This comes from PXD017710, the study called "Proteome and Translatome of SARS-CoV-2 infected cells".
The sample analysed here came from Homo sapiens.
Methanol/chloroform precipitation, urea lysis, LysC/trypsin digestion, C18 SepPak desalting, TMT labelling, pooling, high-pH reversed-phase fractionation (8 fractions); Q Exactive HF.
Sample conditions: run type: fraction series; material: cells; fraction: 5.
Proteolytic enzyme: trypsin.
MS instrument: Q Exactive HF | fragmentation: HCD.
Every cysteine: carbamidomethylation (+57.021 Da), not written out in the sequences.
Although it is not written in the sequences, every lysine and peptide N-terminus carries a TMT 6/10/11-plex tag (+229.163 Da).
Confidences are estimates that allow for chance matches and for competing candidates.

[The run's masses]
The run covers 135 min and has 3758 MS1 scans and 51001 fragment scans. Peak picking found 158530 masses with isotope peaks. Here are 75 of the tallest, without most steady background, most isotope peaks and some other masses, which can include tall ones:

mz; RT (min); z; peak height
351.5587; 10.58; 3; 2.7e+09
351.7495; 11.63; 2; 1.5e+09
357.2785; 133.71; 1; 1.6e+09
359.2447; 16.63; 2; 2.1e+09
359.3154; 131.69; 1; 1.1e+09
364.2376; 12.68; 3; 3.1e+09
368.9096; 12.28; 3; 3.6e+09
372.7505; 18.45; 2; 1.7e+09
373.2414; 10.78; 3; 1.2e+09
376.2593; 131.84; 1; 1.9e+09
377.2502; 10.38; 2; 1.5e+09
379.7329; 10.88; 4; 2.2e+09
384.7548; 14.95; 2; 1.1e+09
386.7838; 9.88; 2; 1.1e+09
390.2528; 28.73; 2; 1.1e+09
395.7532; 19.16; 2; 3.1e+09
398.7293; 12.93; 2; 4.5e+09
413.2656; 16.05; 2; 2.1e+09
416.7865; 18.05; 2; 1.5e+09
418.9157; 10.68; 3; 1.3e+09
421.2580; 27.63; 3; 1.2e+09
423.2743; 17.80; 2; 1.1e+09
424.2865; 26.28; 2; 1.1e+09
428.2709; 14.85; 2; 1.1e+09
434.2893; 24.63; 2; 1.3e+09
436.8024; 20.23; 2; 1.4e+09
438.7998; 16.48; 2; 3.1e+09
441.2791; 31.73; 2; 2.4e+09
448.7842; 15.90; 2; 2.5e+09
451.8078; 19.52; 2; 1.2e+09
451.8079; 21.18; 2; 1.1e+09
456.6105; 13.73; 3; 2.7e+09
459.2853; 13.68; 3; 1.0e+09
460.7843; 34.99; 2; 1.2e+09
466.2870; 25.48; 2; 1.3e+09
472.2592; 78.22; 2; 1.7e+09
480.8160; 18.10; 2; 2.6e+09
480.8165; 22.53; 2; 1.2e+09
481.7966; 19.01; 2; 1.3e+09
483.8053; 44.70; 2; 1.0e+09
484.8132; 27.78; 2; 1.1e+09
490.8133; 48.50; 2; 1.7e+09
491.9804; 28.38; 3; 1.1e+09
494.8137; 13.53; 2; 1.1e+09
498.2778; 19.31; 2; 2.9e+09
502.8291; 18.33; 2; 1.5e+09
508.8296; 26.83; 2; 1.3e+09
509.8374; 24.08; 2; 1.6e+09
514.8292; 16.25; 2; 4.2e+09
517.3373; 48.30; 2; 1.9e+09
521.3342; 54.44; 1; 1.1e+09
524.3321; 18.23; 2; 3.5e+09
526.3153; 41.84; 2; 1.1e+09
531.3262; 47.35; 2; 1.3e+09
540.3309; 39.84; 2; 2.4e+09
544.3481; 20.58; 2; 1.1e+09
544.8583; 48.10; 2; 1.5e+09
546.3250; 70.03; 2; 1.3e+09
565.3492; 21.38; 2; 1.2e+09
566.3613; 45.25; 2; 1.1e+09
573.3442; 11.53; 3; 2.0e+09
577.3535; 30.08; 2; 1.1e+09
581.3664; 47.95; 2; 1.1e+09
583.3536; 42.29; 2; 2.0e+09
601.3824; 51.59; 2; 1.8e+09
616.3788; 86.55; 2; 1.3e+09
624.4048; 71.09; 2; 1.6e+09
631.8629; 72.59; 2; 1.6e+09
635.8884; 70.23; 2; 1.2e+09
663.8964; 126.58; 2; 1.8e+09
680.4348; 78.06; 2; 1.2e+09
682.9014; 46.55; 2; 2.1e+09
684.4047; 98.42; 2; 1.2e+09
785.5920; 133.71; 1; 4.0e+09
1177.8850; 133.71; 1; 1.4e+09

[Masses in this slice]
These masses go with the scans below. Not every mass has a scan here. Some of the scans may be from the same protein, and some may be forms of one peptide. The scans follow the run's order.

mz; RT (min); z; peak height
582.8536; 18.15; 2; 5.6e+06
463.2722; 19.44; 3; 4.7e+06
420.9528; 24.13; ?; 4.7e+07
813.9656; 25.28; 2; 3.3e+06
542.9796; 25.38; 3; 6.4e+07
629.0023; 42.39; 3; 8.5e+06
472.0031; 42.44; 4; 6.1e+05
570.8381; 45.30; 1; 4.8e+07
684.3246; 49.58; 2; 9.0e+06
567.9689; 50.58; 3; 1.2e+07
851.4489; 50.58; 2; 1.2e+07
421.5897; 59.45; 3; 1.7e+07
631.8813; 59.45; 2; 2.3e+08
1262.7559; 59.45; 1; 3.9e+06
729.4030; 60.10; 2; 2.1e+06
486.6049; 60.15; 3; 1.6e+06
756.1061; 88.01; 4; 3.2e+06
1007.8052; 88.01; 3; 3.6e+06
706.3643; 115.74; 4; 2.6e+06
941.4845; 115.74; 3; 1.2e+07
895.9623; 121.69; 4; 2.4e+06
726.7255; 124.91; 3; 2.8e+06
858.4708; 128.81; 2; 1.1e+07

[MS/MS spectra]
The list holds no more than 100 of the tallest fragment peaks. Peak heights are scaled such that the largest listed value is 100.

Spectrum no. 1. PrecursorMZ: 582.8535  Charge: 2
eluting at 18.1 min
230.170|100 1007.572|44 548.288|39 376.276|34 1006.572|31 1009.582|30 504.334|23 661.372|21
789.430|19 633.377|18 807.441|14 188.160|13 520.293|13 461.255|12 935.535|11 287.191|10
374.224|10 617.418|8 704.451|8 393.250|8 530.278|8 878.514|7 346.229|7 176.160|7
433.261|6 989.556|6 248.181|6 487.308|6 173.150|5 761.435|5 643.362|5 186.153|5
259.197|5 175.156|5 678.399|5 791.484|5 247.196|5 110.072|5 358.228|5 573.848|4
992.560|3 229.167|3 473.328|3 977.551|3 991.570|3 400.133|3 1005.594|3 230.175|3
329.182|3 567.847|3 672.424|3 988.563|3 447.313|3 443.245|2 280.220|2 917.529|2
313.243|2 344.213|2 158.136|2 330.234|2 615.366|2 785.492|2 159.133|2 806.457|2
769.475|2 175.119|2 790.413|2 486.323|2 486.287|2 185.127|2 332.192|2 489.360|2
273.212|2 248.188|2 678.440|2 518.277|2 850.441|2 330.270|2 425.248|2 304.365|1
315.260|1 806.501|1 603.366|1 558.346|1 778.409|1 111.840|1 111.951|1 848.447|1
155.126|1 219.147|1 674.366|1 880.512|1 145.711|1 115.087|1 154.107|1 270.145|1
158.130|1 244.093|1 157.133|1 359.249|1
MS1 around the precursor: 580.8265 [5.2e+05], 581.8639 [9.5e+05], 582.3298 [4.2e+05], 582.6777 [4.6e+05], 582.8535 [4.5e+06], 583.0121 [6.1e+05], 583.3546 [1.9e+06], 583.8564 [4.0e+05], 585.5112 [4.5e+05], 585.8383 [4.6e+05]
Proposed peptides:
- GSSSIQK (0.99)
Source protein: Beta/gamma crystallin domain-containing protein 2 (CRYBG2, Q8N1P7)
Interpreted peaks:
376.276 → y1
504.334 → y2
617.418 → y3
704.451 → y4
791.484 → y5
878.514 → y6
287.191 → b1
374.224 → b2
461.255 → b3
548.288 → b4
661.372 → b5
789.430 → b6
359.249 → y1-NH3
486.323 → y2-H2O
487.308 → y2-NH3
344.213 → y4-NH3 2+
443.245 → b3-H2O
530.278 → b4-H2O
643.362 → b5-H2O
259.197 → a1
346.229 → a2
433.261 → a3
520.293 → a4
633.377 → a5
761.435 → a6
573.848 → parent-H2O 2+
329.182 → internal-SIQ
230.170 → tag ion

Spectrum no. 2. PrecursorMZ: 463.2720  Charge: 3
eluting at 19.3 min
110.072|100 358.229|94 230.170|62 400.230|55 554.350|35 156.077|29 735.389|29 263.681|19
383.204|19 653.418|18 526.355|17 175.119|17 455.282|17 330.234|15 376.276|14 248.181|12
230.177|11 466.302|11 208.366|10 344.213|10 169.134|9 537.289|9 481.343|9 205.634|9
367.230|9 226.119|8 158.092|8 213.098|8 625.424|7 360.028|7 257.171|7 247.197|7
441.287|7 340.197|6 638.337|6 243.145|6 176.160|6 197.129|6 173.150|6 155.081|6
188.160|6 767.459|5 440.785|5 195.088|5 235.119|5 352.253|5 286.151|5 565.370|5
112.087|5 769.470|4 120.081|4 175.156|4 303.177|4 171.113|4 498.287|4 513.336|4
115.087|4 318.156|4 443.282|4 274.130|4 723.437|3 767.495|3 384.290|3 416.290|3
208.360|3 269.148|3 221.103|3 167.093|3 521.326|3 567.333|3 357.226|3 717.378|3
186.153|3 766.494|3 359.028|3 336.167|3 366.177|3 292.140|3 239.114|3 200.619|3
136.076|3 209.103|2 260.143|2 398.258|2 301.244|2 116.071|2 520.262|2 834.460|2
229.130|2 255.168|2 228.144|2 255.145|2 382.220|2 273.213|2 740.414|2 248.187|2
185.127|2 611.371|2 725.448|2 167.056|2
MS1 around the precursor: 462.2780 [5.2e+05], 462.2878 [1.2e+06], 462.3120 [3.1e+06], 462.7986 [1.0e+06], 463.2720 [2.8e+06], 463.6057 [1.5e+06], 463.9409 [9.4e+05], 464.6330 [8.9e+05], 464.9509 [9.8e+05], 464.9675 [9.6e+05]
Proposed peptides:
- QPVVPTHPGAR (0.99)
Source protein: Beta/gamma crystallin domain-containing protein 2 (CRYBG2, Q8N1P7)
Interpreted peaks:
175.119 → y1
303.177 → y3
400.230 → y4
200.619 → y4 2+
537.289 → y5
269.148 → y5 2+
638.337 → y6
735.389 → y7
834.460 → y8
358.229 → b1
455.282 → b2
554.350 → b3
653.418 → b4
158.092 → y1-NH3
228.144 → y2-H2O
229.130 → y2-NH3
286.151 → y3-NH3
382.220 → y4-H2O
383.204 → y4-NH3
520.262 → y5-NH3
717.378 → y7-H2O
330.234 → a1
526.355 → a3
625.424 → a4
155.081 → internal-PG
169.134 → internal-PV-CO
197.129 → internal-PV
221.103 → internal-TH-H2O
226.119 → internal-PGA
235.119 → internal-HP
239.114 → internal-TH
292.140 → internal-HPG
318.156 → internal-PTH-H2O
336.167 → internal-PTH
110.072 → imm H
112.087 → imm R-NH3
230.170 → tag ion

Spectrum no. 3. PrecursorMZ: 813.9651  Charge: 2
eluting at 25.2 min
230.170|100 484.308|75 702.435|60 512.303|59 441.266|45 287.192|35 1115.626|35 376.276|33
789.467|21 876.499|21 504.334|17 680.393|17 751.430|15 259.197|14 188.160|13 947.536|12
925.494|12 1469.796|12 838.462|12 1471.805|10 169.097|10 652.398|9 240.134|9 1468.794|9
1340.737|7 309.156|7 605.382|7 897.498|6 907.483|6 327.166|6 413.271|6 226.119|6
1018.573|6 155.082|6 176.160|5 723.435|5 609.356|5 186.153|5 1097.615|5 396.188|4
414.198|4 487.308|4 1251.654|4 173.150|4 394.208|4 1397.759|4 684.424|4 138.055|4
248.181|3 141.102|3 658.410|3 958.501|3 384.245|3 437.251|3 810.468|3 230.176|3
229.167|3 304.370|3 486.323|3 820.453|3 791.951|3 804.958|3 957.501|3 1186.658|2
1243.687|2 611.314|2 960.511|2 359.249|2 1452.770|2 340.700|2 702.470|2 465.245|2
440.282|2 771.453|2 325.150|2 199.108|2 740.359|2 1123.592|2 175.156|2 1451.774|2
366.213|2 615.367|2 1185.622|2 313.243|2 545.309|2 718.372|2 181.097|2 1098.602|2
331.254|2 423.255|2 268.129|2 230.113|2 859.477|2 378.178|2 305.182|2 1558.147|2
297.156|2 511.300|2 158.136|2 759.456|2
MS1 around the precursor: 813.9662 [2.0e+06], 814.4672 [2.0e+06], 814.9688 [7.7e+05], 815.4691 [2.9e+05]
Proposed peptides:
- GPGAPAASSPTQK (0.99)
Source protein: Beta/gamma crystallin domain-containing protein 2 (CRYBG2, Q8N1P7)
Interpreted peaks:
376.276 → y1
504.334 → y2
605.382 → y3
702.435 → y4
789.467 → y5
876.499 → y6
947.536 → y7
1018.573 → y8
1115.626 → y9
1186.658 → y10
1243.687 → y11
1340.737 → y12
287.192 → b1
384.245 → b2
441.266 → b3
512.303 → b4
609.356 → b5
680.393 → b6
751.430 → b7
838.462 → b8
925.494 → b9
1123.592 → b11
1251.654 → b12
359.249 → y1-NH3
486.323 → y2-H2O
487.308 → y2-NH3
684.424 → y4-H2O
771.453 → y5-H2O
859.477 → y6-NH3
1097.615 → y9-H2O
1098.602 → y9-NH3
423.255 → b3-H2O
820.453 → b8-H2O
907.483 → b9-H2O
259.197 → a1
413.271 → a3
484.308 → a4
652.398 → a6
723.435 → a7
810.468 → a8
897.498 → a9
804.958 → parent-H2O 2+
141.102 → internal-AP-CO
155.082 → internal-PG
169.097 → internal-AP
181.097 → internal-PT-H2O
199.108 → internal-PT
226.119 → internal-PGA
230.113 → internal-TQ
240.134 → internal-APA
297.156 → internal-GAPA
309.156 → internal-PTQ-H2O
327.166 → internal-PTQ
394.208 → internal-PGAPA
414.198 → internal-SPTQ
465.245 → internal-PGAPAA
230.170 → tag ion

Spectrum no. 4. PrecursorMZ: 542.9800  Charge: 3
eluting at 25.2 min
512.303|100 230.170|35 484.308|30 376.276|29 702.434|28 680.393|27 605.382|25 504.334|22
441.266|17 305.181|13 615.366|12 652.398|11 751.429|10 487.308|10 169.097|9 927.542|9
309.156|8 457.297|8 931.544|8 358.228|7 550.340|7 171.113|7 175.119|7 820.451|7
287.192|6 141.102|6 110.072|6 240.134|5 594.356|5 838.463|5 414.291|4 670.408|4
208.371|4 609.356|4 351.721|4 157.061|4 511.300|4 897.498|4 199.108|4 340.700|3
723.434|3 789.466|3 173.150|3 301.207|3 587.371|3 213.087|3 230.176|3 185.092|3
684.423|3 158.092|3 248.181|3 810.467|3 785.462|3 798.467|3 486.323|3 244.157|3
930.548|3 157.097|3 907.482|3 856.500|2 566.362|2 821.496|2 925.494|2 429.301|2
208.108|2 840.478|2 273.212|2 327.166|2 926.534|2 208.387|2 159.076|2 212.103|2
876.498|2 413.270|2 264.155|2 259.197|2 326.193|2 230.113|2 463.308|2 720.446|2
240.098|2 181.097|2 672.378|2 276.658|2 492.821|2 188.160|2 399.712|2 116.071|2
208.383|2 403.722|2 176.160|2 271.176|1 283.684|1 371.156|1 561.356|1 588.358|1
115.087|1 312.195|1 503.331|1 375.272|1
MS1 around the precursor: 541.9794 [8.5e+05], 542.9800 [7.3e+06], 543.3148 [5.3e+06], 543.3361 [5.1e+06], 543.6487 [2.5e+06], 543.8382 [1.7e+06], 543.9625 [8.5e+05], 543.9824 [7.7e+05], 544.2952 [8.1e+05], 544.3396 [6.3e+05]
Same neutral mass as scan 3, in a different charge state and at about the same time. The peaks in common include scan 3's b8, b9, y1, y2, y3, y4, y5 and y6.
Proposed peptides:
- GPGAPAASSPTQK (0.99)
Source protein: Beta/gamma crystallin domain-containing protein 2 (CRYBG2, Q8N1P7)
Interpreted peaks:
376.276 → y1
504.334 → y2
605.382 → y3
702.434 → y4
351.721 → y4 2+
789.466 → y5
876.498 → y6
287.192 → b1
441.266 → b3
512.303 → b4
609.356 → b5
680.393 → b6
751.429 → b7
838.463 → b8
925.494 → b9
486.323 → y2-H2O
487.308 → y2-NH3
244.157 → y2-NH3 2+
587.371 → y3-H2O
588.358 → y3-NH3
684.423 → y4-H2O
820.451 → b8-H2O
907.482 → b9-H2O
259.197 → a1
413.270 → a3
484.308 → a4
652.398 → a6
723.434 → a7
810.467 → a8
897.498 → a9
141.102 → internal-AP-CO
157.097 → internal-SP-CO
159.076 → internal-AS
169.097 → internal-AP
171.113 → internal-PT-CO
181.097 → internal-PT-H2O
185.092 → internal-SP
199.108 → internal-PT
212.103 → internal-TQ-H2O
230.113 → internal-TQ
240.134 → internal-APA
309.156 → internal-PTQ-H2O
327.166 → internal-PTQ
230.170 → tag ion
Probable second peptide in the scan: QVHPDTGISSK (3+), giving b2 457.297, y2 463.308, y3 550.340, b3 594.356, y5 720.446, y6 821.496

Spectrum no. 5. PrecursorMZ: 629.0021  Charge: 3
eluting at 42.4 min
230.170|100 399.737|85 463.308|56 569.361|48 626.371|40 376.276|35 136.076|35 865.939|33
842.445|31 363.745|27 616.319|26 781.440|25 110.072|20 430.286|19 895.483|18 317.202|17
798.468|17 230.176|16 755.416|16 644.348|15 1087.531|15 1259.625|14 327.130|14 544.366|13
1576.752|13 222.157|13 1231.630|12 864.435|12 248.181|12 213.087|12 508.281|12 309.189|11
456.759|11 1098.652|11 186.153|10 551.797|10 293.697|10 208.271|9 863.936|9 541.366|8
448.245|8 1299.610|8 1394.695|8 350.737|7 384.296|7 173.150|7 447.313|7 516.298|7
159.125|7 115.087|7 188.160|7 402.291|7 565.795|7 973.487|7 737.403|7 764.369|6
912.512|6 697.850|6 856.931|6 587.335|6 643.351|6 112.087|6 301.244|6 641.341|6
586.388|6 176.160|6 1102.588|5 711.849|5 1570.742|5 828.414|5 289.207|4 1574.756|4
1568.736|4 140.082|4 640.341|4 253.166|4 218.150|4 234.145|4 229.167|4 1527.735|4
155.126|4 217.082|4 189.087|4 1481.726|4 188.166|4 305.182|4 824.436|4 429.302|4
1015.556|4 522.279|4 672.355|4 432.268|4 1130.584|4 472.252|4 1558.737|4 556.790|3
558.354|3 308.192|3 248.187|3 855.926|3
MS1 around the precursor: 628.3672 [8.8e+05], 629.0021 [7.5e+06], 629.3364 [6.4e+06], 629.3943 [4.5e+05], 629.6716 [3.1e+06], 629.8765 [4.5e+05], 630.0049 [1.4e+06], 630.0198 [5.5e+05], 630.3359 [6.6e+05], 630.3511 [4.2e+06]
Proposed peptides:
- SIRPDNMSEYSK (0.99)
Source protein: Histone deacetylase 2 (HDAC2, Q92769) (or a close relative)
Interpreted peaks:
376.276 → y1
463.308 → y2
626.371 → y3
755.416 → y4
842.445 → y5
973.487 → y6
1087.531 → y7
1299.610 → y9
317.202 → b1
430.286 → b2
586.388 → b3
293.697 → b3 2+
798.468 → b5
399.737 → b5 2+
912.512 → b6
456.759 → b6 2+
522.279 → b7 2+
1130.584 → b8
565.795 → b8 2+
1259.625 → b9
711.849 → b10 2+
737.403 → y4-H2O
824.436 → y5-H2O
569.361 → b3-NH3
781.440 → b5-NH3
895.483 → b6-NH3
448.245 → b6-NH3 2+
556.790 → b8-H2O 2+
289.207 → a1
402.291 → a2
1102.588 → a8
1231.630 → a9
189.087 → internal-SE-CO
213.087 → internal-PD
217.082 → internal-SE
327.130 → internal-PDN
112.087 → imm R-NH3
136.076 → imm Y
230.170 → tag ion

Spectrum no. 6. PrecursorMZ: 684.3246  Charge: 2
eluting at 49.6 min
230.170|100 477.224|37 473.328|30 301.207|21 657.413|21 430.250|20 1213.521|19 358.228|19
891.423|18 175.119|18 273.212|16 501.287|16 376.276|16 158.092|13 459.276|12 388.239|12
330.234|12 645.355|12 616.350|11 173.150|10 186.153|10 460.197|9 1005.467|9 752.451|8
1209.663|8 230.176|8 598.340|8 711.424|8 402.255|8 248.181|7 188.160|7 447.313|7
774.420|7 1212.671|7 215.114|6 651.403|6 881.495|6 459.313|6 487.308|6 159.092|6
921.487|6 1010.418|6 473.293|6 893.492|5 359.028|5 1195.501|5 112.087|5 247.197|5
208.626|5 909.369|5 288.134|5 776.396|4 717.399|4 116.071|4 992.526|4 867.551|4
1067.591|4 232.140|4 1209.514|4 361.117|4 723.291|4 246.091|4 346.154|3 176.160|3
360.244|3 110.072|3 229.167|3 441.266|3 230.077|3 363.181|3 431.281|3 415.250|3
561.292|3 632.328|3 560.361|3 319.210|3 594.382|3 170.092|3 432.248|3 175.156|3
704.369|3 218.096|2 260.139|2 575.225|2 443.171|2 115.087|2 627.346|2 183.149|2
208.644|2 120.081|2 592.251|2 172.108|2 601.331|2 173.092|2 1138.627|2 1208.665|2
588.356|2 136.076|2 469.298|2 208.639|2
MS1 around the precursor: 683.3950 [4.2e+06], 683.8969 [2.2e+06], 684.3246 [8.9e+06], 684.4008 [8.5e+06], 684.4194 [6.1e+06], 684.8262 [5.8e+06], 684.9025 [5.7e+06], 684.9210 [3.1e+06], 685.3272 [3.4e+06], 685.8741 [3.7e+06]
Proposed peptides:
- QTWMDNMGR (0.99)
Source protein: DNA topoisomerase 2-alpha (TOP2A, P11388)
Interpreted peaks:
175.119 → y1
232.140 → y2
363.181 → y3
477.224 → y4
592.251 → y5
723.291 → y6
909.369 → y7
1010.418 → y8
358.228 → b1
459.276 → b2
645.355 → b3
776.396 → b4
891.423 → b5
1005.467 → b6
158.092 → y1-NH3
215.114 → y2-NH3
346.154 → y3-NH3
460.197 → y4-NH3
575.225 → y5-NH3
441.266 → b2-H2O
627.346 → b3-H2O
330.234 → a1
431.281 → a2
361.117 → internal-MDN
112.087 → imm R-NH3
159.092 → imm W
230.170 → tag ion
Probable second peptide in the scan: ASVETGFAK (2+), giving y1 376.276, b2 388.239, y2 447.313, b3 487.308, y3 594.382, b4 616.350, y4 651.403, b5 717.399, y5 752.451, b6 774.420, y6 881.495, b7 921.487, b8 992.526, y8 1067.591

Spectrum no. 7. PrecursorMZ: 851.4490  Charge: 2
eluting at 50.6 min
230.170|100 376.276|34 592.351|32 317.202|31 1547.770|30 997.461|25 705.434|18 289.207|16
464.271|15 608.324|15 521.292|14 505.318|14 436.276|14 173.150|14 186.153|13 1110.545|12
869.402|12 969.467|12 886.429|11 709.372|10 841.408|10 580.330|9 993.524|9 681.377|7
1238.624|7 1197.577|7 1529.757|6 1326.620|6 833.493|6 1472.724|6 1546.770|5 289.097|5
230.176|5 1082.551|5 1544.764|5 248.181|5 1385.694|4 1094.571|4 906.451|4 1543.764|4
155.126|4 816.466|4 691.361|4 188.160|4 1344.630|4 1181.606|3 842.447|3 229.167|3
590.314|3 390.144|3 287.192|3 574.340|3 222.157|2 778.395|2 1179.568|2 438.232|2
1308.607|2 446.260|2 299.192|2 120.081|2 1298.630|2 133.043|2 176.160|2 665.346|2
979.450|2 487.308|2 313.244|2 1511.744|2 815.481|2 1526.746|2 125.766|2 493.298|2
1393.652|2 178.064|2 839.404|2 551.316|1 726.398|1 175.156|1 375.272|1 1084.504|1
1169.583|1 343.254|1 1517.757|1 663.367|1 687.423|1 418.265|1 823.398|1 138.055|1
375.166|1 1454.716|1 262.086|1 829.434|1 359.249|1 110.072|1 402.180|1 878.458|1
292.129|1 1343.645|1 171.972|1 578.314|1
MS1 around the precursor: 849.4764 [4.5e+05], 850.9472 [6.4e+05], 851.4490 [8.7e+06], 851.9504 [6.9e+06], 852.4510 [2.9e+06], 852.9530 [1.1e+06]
Proposed peptides:
- SFGSTCQLSEK (0.99)
Source protein: DNA topoisomerase 2-alpha (TOP2A, P11388)
Interpreted peaks:
376.276 → y1
505.318 → y2
592.351 → y3
705.434 → y4
833.493 → y5
993.524 → y6
1094.571 → y7
1181.606 → y8
1238.624 → y9
1385.694 → y10
317.202 → b1
464.271 → b2
521.292 → b3
608.324 → b4
709.372 → b5
869.402 → b6
997.461 → b7
1110.545 → b8
1197.577 → b9
1326.620 → b10
359.249 → y1-NH3
487.308 → y2-H2O
574.340 → y3-H2O
687.423 → y4-H2O
815.481 → y5-H2O
816.466 → y5-NH3
446.260 → b2-H2O
590.314 → b4-H2O
691.361 → b5-H2O
979.450 → b7-H2O
1179.568 → b9-H2O
1308.607 → b10-H2O
289.207 → a1
436.276 → a2
493.298 → a3
580.330 → a4
681.377 → a5
841.408 → a6
969.467 → a7
1082.551 → a8
1169.583 → a9
1298.630 → a10
842.447 → parent-H2O 2+
262.086 → internal-TC
289.097 → internal-CQ
292.129 → internal-FGS
390.144 → internal-TCQ
402.180 → internal-CQL
120.081 → imm F
133.043 → imm C(cam)
230.170 → tag ion

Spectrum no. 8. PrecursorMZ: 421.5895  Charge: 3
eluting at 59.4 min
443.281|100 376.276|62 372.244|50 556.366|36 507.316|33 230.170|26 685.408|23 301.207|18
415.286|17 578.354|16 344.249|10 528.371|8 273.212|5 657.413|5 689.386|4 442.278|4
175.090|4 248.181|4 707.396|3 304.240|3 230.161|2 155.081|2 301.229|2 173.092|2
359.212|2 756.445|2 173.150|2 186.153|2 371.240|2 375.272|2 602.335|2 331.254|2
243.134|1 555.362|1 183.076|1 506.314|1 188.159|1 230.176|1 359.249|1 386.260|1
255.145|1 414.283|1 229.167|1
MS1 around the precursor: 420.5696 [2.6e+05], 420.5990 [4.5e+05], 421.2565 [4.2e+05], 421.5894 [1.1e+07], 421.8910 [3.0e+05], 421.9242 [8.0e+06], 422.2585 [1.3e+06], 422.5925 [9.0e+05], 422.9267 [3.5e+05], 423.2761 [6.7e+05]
Proposed peptides:
- AAALEAMK (0.99)
Source protein: Stress-induced-phosphoprotein 1 (STIP1, P31948)
Interpreted peaks:
376.276 → y1
507.316 → y2
578.354 → y3
707.396 → y4
301.207 → b1
372.244 → b2
443.281 → b3
556.366 → b4
685.408 → b5
756.445 → b6
359.249 → y1-NH3
689.386 → y4-H2O
273.212 → a1
344.249 → a2
415.286 → a3
528.371 → a4
657.413 → a5
243.134 → internal-LE
230.170 → tag ion

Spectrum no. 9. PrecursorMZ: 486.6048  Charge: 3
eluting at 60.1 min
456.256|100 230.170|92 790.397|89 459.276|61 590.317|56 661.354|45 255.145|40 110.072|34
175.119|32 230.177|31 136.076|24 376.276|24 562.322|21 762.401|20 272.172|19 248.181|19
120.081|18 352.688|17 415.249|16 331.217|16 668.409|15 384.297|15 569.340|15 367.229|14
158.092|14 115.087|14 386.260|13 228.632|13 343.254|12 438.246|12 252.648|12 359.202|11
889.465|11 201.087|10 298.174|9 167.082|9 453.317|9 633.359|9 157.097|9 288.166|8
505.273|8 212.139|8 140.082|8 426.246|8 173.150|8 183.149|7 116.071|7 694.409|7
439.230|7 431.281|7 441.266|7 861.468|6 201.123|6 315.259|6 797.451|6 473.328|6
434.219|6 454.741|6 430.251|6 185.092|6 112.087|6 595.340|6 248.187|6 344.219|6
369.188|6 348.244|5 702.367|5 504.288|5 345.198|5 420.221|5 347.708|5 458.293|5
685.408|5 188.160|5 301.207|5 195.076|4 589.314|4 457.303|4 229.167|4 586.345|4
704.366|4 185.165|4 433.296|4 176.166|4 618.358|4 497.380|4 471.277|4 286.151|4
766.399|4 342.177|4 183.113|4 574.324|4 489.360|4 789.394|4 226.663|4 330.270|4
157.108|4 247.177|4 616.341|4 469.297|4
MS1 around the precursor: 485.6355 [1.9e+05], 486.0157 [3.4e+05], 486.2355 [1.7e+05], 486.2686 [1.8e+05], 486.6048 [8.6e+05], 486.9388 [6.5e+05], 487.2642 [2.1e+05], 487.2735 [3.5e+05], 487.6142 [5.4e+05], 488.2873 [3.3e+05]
Proposed peptides:
- TQMAEVLPSPR (0.99)
Source protein: DNA topoisomerase 2-alpha (TOP2A, P11388)
Interpreted peaks:
175.119 → y1
272.172 → y2
359.202 → y3
456.256 → y4
228.632 → y4 2+
569.340 → y5
668.409 → y6
797.451 → y7
331.217 → b1
459.276 → b2
590.317 → b3
661.354 → b4
790.397 → b5
889.465 → b6
157.108 → y1-H2O
158.092 → y1-NH3
255.145 → y2-NH3
342.177 → y3-NH3
438.246 → y4-H2O
439.230 → y4-NH3
441.266 → b2-H2O
431.281 → a2
562.322 → a3
633.359 → a4
762.401 → a5
861.468 → a6
157.097 → internal-PS-CO
167.082 → internal-PS-H2O
185.092 → internal-PS
201.087 → internal-AE
298.174 → internal-LPS
112.087 → imm R-NH3
230.170 → tag ion

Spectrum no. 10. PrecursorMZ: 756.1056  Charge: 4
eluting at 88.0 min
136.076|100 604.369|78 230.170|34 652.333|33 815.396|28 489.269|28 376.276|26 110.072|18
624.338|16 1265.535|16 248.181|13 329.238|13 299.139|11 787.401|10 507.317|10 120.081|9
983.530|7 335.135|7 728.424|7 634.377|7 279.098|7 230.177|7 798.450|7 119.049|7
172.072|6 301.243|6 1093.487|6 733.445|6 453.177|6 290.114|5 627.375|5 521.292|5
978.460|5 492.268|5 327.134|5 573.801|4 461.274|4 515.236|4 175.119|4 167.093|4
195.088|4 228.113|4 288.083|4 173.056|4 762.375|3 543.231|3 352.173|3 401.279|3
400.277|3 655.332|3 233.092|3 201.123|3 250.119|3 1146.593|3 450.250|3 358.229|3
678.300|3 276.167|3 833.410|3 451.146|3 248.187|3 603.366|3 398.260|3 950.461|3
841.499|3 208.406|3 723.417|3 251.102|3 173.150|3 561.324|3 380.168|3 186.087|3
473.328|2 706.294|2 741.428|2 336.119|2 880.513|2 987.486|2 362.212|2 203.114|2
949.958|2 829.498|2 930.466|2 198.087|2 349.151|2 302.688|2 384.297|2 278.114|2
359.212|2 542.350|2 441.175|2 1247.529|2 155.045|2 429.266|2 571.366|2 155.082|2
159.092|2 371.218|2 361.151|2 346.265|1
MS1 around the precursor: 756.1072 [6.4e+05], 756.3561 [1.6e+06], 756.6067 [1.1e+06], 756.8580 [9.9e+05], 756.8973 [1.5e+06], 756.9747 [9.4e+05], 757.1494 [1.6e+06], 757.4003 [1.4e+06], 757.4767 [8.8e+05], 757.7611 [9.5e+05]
Proposed peptides:
- VCYYYDGDIGNYYYGQGHPMK (0.99)
Source protein: Histone deacetylase 2 (HDAC2, Q92769)
Interpreted peaks:
376.276 → y1
507.317 → y2
604.369 → y3
302.688 → y3 2+
741.428 → y4
371.218 → y4 2+
798.450 → y5
983.530 → y7
492.268 → y7 2+
1146.593 → y8
573.801 → y8 2+
655.332 → y9 2+
329.238 → b1
489.269 → b2
652.333 → b3
815.396 → b4
978.460 → b5
1093.487 → b6
1265.535 → b8
723.417 → y4-H2O
1247.529 → b8-H2O
301.243 → a1
461.274 → a2
624.338 → a3
787.401 → a4
950.461 → a5
167.093 → internal-GH-CO
172.072 → internal-GN
173.056 → internal-DG
186.087 → internal-GQ
195.088 → internal-GH
250.119 → internal-NY-CO
251.102 → internal-YD-CO
278.114 → internal-NY
279.098 → internal-YD
288.083 → internal-DGD
299.139 → internal-YY-CO
327.134 → internal-YY
335.135 → internal-GNY
336.119 → internal-YDG
349.151 → internal-YGQ
380.168 → internal-GQGH
441.175 → internal-NYY
451.146 → internal-YDGD
110.072 → imm H
136.076 → imm Y
230.170 → tag ion

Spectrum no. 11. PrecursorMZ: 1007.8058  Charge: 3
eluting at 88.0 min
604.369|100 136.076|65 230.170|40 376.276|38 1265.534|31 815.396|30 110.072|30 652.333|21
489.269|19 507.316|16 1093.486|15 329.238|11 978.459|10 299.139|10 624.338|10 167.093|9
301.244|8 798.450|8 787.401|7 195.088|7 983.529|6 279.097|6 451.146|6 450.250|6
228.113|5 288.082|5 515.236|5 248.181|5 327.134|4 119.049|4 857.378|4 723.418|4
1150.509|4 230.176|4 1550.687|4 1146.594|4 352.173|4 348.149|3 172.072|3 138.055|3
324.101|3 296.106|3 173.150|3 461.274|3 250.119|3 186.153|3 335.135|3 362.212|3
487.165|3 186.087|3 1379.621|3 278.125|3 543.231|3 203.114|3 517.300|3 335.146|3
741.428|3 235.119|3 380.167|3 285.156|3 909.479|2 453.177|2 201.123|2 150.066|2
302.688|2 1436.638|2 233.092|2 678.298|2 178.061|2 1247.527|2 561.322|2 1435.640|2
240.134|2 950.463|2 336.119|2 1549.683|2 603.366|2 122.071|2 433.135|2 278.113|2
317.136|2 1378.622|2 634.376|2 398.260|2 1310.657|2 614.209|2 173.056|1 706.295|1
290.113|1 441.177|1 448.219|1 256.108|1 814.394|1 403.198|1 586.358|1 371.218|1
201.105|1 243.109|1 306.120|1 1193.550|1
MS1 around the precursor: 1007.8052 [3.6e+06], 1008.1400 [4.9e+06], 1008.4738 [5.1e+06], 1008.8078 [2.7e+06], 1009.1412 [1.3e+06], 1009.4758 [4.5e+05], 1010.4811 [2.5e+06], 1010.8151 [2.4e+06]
Same neutral mass as scan 10, in a different charge state and at about the same time. Shared peaks include scan 10's y2, y3, y3 2+, y4, y4 2+, y5, y7 and y8.
Proposed peptides:
- VCYYYDGDIGNYYYGQGHPMK (0.99)
Source protein: Histone deacetylase 2 (HDAC2, Q92769)
Interpreted peaks:
376.276 → y1
507.316 → y2
604.369 → y3
302.688 → y3 2+
741.428 → y4
371.218 → y4 2+
798.450 → y5
983.529 → y7
1146.594 → y8
329.238 → b1
489.269 → b2
652.333 → b3
815.396 → b4
978.459 → b5
1093.486 → b6
1150.509 → b7
1265.534 → b8
1378.622 → b9
1435.640 → b10
1549.683 → b11
586.358 → y3-H2O
723.418 → y4-H2O
909.479 → y6-NH3
1247.527 → b8-H2O
301.244 → a1
461.274 → a2
624.338 → a3
787.401 → a4
950.463 → a5
167.093 → internal-GH-CO
172.072 → internal-GN
173.056 → internal-DG
186.087 → internal-GQ
195.088 → internal-GH
235.119 → internal-HP
243.109 → internal-GQG
250.119 → internal-NY-CO
278.113 → internal-NY
279.097 → internal-YD
285.156 → internal-IGN
288.082 → internal-DGD
296.106 → internal-CY-CO
299.139 → internal-YY-CO
324.101 → internal-CY
327.134 → internal-YY
335.135 → internal-GNY
336.119 → internal-YDG
380.167 → internal-GQGH
441.177 → internal-NYY
448.219 → internal-IGNY
451.146 → internal-YDGD
487.165 → internal-CYY
110.072 → imm H
136.076 → imm Y
230.170 → tag ion
1379.621 → b9 M+1
1436.638 → b10 M+1
1550.687 → b11 M+1

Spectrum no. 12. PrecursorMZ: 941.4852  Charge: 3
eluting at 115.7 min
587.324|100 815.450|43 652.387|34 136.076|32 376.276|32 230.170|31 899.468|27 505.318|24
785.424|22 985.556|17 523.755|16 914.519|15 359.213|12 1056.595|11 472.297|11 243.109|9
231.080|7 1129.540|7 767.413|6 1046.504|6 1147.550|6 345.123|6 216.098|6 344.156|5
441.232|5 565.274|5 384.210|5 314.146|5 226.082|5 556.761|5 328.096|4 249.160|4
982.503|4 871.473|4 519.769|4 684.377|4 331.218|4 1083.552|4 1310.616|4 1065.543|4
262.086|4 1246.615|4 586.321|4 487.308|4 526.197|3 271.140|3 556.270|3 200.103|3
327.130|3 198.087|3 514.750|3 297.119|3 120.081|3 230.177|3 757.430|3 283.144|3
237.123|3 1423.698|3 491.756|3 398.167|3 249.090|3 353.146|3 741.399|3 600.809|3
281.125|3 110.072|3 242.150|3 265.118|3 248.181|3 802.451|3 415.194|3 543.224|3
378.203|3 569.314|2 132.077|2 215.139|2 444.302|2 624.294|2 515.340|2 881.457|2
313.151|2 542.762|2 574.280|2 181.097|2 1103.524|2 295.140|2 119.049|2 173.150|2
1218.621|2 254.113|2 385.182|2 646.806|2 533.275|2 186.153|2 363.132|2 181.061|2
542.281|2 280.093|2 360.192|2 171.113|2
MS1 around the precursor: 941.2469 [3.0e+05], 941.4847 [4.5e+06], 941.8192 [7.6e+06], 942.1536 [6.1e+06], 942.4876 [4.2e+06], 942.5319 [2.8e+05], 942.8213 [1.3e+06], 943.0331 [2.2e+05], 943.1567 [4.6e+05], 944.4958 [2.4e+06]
Proposed peptides:
- ELDPTNM[Oxidation]TYITNQAAVYFEK (0.99)
Source protein: Stress-induced-phosphoprotein 1 (STIP1, P31948)
Interpreted peaks:
376.276 → y1
505.318 → y2
652.387 → y3
815.450 → y4
914.519 → y5
985.556 → y6
1056.595 → y7
359.213 → b1
472.297 → b2
587.324 → b3
684.377 → b4
785.424 → b5
899.468 → b6
1046.504 → b7
1147.550 → b8
1310.616 → b9
1423.698 → b10
487.308 → y2-H2O
569.314 → b3-H2O
767.413 → b5-H2O
881.457 → b6-H2O
982.503 → b7-CH4SO
1083.552 → b8-CH4SO
1129.540 → b8-H2O
1246.615 → b9-CH4SO
331.218 → a1
444.302 → a2
757.430 → a5
871.473 → a6
171.113 → internal-AV
198.087 → internal-TN-H2O
200.103 → internal-QA
215.139 → internal-IT
216.098 → internal-TN
231.080 → internal-M[Oxidation]T-H2O
237.123 → internal-TY-CO
242.150 → internal-AAV
243.109 → internal-NQ
249.090 → internal-M[Oxidation]T
262.086 → internal-NM[Oxidation]
265.118 → internal-TY
271.140 → internal-QAA
295.140 → internal-PTN-H2O
313.151 → internal-PTN
314.146 → internal-NQA
344.156 → internal-TNQ
345.123 → internal-TNM[Oxidation]-H2O
360.192 → internal-TYI-H2O
363.132 → internal-TNM[Oxidation]
378.203 → internal-TYI
385.182 → internal-NQAA
415.194 → internal-TNQA
526.197 → internal-NM[Oxidation]TY
120.081 → imm F
136.076 → imm Y
230.170 → tag ion

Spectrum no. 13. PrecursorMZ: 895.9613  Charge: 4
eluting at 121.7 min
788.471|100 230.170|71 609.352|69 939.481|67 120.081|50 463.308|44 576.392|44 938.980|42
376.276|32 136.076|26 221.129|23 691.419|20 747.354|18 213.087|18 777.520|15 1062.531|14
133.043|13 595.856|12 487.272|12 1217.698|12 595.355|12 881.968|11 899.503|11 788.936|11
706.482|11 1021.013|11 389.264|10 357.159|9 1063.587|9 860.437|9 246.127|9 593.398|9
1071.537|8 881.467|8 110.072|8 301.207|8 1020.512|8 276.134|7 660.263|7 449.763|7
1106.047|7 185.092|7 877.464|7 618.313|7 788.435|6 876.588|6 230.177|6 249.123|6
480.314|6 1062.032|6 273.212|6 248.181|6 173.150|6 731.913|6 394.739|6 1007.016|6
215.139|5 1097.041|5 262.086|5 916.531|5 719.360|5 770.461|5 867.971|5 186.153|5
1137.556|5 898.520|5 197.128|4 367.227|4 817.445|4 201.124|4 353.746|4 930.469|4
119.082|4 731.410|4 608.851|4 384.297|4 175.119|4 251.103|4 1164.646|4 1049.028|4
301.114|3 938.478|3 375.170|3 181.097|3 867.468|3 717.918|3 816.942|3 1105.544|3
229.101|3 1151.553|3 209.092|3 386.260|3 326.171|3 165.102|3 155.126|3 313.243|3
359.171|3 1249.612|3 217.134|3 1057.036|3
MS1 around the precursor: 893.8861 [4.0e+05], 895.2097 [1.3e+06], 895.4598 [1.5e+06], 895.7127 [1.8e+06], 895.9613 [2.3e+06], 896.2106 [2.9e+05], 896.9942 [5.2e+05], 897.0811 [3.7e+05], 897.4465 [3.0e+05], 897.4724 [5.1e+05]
Proposed peptides:
- AGEMELKPFNGEDYTCITFQPDLSK selected as M+3 (0.95)
Source protein: DNA topoisomerase 2-alpha (TOP2A, P11388)
Interpreted peaks:
376.276 → y1
463.308 → y2
576.392 → y3
691.419 → y4
788.471 → y5
394.739 → y5 2+
916.531 → y6
1164.646 → y8
301.207 → b1
487.272 → b3
618.313 → b4
747.354 → b5
860.437 → b6
1217.698 → b7
609.352 → b7 2+
731.410 → b9 2+
788.435 → b10 2+
816.942 → b11 2+
881.467 → b12 2+
938.980 → b13 2+
1020.512 → b14 2+
770.461 → y5-H2O
898.520 → y6-H2O
899.503 → y6-NH3
449.763 → y6-H2O 2+
930.469 → b13-NH3 2+
1062.032 → b15-H2O 2+
1062.531 → b15-NH3 2+
1249.612 → b18-NH3 2+
273.212 → a1
719.360 → a5
185.092 → internal-PD-CO
197.128 → internal-IT-H2O
201.124 → internal-LS
213.087 → internal-PD
215.139 → internal-IT
221.129 → internal-TF-CO
249.123 → internal-TF
262.086 → internal-TC
276.134 → internal-FQ
301.114 → internal-NGE
326.171 → internal-PDL
357.159 → internal-TCI-H2O
359.171 → internal-PFN
375.170 → internal-TCI
660.263 → internal-PFNGED
120.081 → imm F
133.043 → imm C(cam)
136.076 → imm Y
230.170 → tag ion
731.913 → b9 2+ M+1
788.936 → b10 2+ M+1
817.445 → b11 2+ M+1
881.968 → b12 2+ M+1
939.481 → b13 2+ M+1
1021.013 → b14 2+ M+1

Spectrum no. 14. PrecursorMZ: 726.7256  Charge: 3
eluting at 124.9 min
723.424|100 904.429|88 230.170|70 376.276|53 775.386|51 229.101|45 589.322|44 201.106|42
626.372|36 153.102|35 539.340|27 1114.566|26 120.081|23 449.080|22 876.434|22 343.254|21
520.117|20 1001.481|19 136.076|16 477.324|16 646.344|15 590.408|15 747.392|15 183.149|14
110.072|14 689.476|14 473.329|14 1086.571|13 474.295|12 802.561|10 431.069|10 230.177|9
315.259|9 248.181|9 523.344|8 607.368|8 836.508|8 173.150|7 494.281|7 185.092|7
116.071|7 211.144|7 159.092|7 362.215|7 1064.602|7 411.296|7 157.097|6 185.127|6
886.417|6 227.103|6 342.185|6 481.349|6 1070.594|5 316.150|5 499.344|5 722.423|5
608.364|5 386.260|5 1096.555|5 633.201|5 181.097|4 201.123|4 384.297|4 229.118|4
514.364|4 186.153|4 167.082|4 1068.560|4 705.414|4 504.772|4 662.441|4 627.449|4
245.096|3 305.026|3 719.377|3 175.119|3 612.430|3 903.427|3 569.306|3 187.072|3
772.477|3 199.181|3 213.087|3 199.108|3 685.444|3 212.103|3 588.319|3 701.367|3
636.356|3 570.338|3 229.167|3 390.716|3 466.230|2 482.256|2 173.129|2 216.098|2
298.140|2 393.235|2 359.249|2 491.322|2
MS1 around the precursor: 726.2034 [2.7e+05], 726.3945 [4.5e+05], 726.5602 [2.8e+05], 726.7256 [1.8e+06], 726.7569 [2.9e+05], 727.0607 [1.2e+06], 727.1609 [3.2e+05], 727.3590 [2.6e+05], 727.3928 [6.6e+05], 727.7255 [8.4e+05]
Proposed peptides:
- LMDGEEPLPMLPSYK (0.99)
Source protein: DNA topoisomerase 2-alpha (TOP2A, P11388)
Interpreted peaks:
376.276 → y1
539.340 → y2
626.372 → y3
723.424 → y4
362.215 → y4 2+
836.508 → y5
1064.602 → y7
343.254 → b1
474.295 → b2
589.322 → b3
646.344 → b4
775.386 → b5
904.429 → b6
1001.481 → b7
1114.566 → b8
359.249 → y1-NH3
608.364 → y3-H2O
705.414 → y4-H2O
886.417 → b6-H2O
1096.555 → b8-H2O
315.259 → a1
747.392 → a5
876.434 → a6
1086.571 → a8
157.097 → internal-PS-CO
167.082 → internal-PS-H2O
183.149 → internal-PL-CO
185.092 → internal-PS
187.072 → internal-GE
199.108 → internal-EP-CO
201.106 → internal-PM-CO
211.144 → internal-PL
227.103 → internal-EP
229.101 → internal-PM
342.185 → internal-LPM
136.076 → imm Y
230.170 → tag ion

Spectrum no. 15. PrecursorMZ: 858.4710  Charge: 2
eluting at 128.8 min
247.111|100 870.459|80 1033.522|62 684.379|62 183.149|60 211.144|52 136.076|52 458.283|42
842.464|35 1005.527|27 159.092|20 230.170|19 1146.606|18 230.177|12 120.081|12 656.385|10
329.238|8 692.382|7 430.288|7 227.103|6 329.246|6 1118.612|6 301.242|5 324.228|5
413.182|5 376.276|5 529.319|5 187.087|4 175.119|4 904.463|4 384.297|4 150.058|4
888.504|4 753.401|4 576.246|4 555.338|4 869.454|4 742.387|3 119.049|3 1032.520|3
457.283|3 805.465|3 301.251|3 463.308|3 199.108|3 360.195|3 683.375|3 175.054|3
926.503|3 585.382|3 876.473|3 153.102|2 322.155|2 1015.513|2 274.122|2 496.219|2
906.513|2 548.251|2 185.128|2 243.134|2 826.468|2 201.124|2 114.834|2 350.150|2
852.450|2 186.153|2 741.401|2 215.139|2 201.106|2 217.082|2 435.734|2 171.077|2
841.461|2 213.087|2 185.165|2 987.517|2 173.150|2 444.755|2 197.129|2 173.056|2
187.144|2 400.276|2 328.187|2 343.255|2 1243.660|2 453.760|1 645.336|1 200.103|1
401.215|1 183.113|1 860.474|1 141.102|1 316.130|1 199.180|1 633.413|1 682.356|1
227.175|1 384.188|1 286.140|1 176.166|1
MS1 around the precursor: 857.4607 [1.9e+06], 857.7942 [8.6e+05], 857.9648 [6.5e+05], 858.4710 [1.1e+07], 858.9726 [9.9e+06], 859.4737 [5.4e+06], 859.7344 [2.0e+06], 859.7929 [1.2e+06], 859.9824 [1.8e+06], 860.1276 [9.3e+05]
Proposed peptides:
- VEPEWYIPIIPM (0.99)
Source protein: DNA topoisomerase 2-alpha (TOP2A, P11388) (or a close relative)
Interpreted peaks:
150.058 → y1
247.111 → y2
360.195 → y3
329.238 → b1
458.283 → b2
555.338 → b3
684.379 → b4
870.459 → b5
1033.522 → b6
1146.606 → b7
1243.660 → b8
852.450 → b5-H2O
1015.513 → b6-H2O
301.242 → a1
430.288 → a2
656.385 → a4
842.464 → a5
1005.527 → a6
1118.612 → a7
183.149 → internal-IP-CO
199.108 → internal-EP-CO
199.180 → internal-II-CO
211.144 → internal-IP
227.103 → internal-EP
227.175 → internal-II
316.130 → internal-EW
322.155 → internal-WY-CO
324.228 → internal-IPI
350.150 → internal-WY
413.182 → internal-PEW
576.246 → internal-PEWY
136.076 → imm Y
159.092 → imm W
230.170 → tag ion

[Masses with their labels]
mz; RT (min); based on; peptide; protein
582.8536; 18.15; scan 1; GSSSIQK; CRYBG2
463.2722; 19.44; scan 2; QPVVPTHPGAR; CRYBG2
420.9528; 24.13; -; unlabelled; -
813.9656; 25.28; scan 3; GPGAPAASSPTQK; CRYBG2
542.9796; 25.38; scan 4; GPGAPAASSPTQK; CRYBG2
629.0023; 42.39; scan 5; SIRPDNMSEYSK; HDAC2 (or a close relative)
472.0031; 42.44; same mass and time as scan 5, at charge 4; SIRPDNMSEYSK; HDAC2 (or a close relative)
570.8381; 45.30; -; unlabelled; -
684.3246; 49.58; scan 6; QTWMDNMGR; TOP2A
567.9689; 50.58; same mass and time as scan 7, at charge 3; SFGSTCQLSEK; TOP2A
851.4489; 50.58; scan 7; SFGSTCQLSEK; TOP2A
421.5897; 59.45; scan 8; AAALEAMK; STIP1
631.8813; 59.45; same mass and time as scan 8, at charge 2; AAALEAMK; STIP1
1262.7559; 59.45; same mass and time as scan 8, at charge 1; AAALEAMK; STIP1
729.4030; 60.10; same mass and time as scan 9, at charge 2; TQMAEVLPSPR; TOP2A
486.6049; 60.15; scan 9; TQMAEVLPSPR; TOP2A
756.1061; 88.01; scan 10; VCYYYDGDIGNYYYGQGHPMK; HDAC2
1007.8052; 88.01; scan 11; VCYYYDGDIGNYYYGQGHPMK; HDAC2
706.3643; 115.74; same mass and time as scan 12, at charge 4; ELDPTNM[Oxidation]TYITNQAAVYFEK; STIP1
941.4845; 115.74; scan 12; ELDPTNM[Oxidation]TYITNQAAVYFEK; STIP1
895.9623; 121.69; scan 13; AGEMELKPFNGEDYTCITFQPDLSK selected as M+3; TOP2A
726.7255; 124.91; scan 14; LMDGEEPLPMLPSYK; TOP2A
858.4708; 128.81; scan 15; VEPEWYIPIIPM; TOP2A (or a close relative)

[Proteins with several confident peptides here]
- Scans 1, 2, 3 and 4: 3 peptides of Beta/gamma crystallin domain-containing protein 2 (CRYBG2, Q8N1P7). These scans cover residues 372-382, 500-512 and 639-645 of its 1661 residues.
- Scans 5, 10 and 11: 2 peptides of Histone deacetylase 2 (HDAC2, Q92769). These scans cover residues 12-32 and 79-90 of its 488 residues. 1 of the peptides could also come from a close relative.
- Scans 6, 7, 9, 13, 14 and 15: 6 peptides of DNA topoisomerase 2-alpha (TOP2A, P11388). These scans cover residues 192-225, 387-397, 836-847, 879-893 and 1205-1215 of its 1531 residues. 1 of the peptides could also come from a close relative.
- Scans 8 and 12: 2 peptides of Stress-induced-phosphoprotein 1 (STIP1, P31948). These scans cover residues 253-272 and 435-442 of its 543 residues.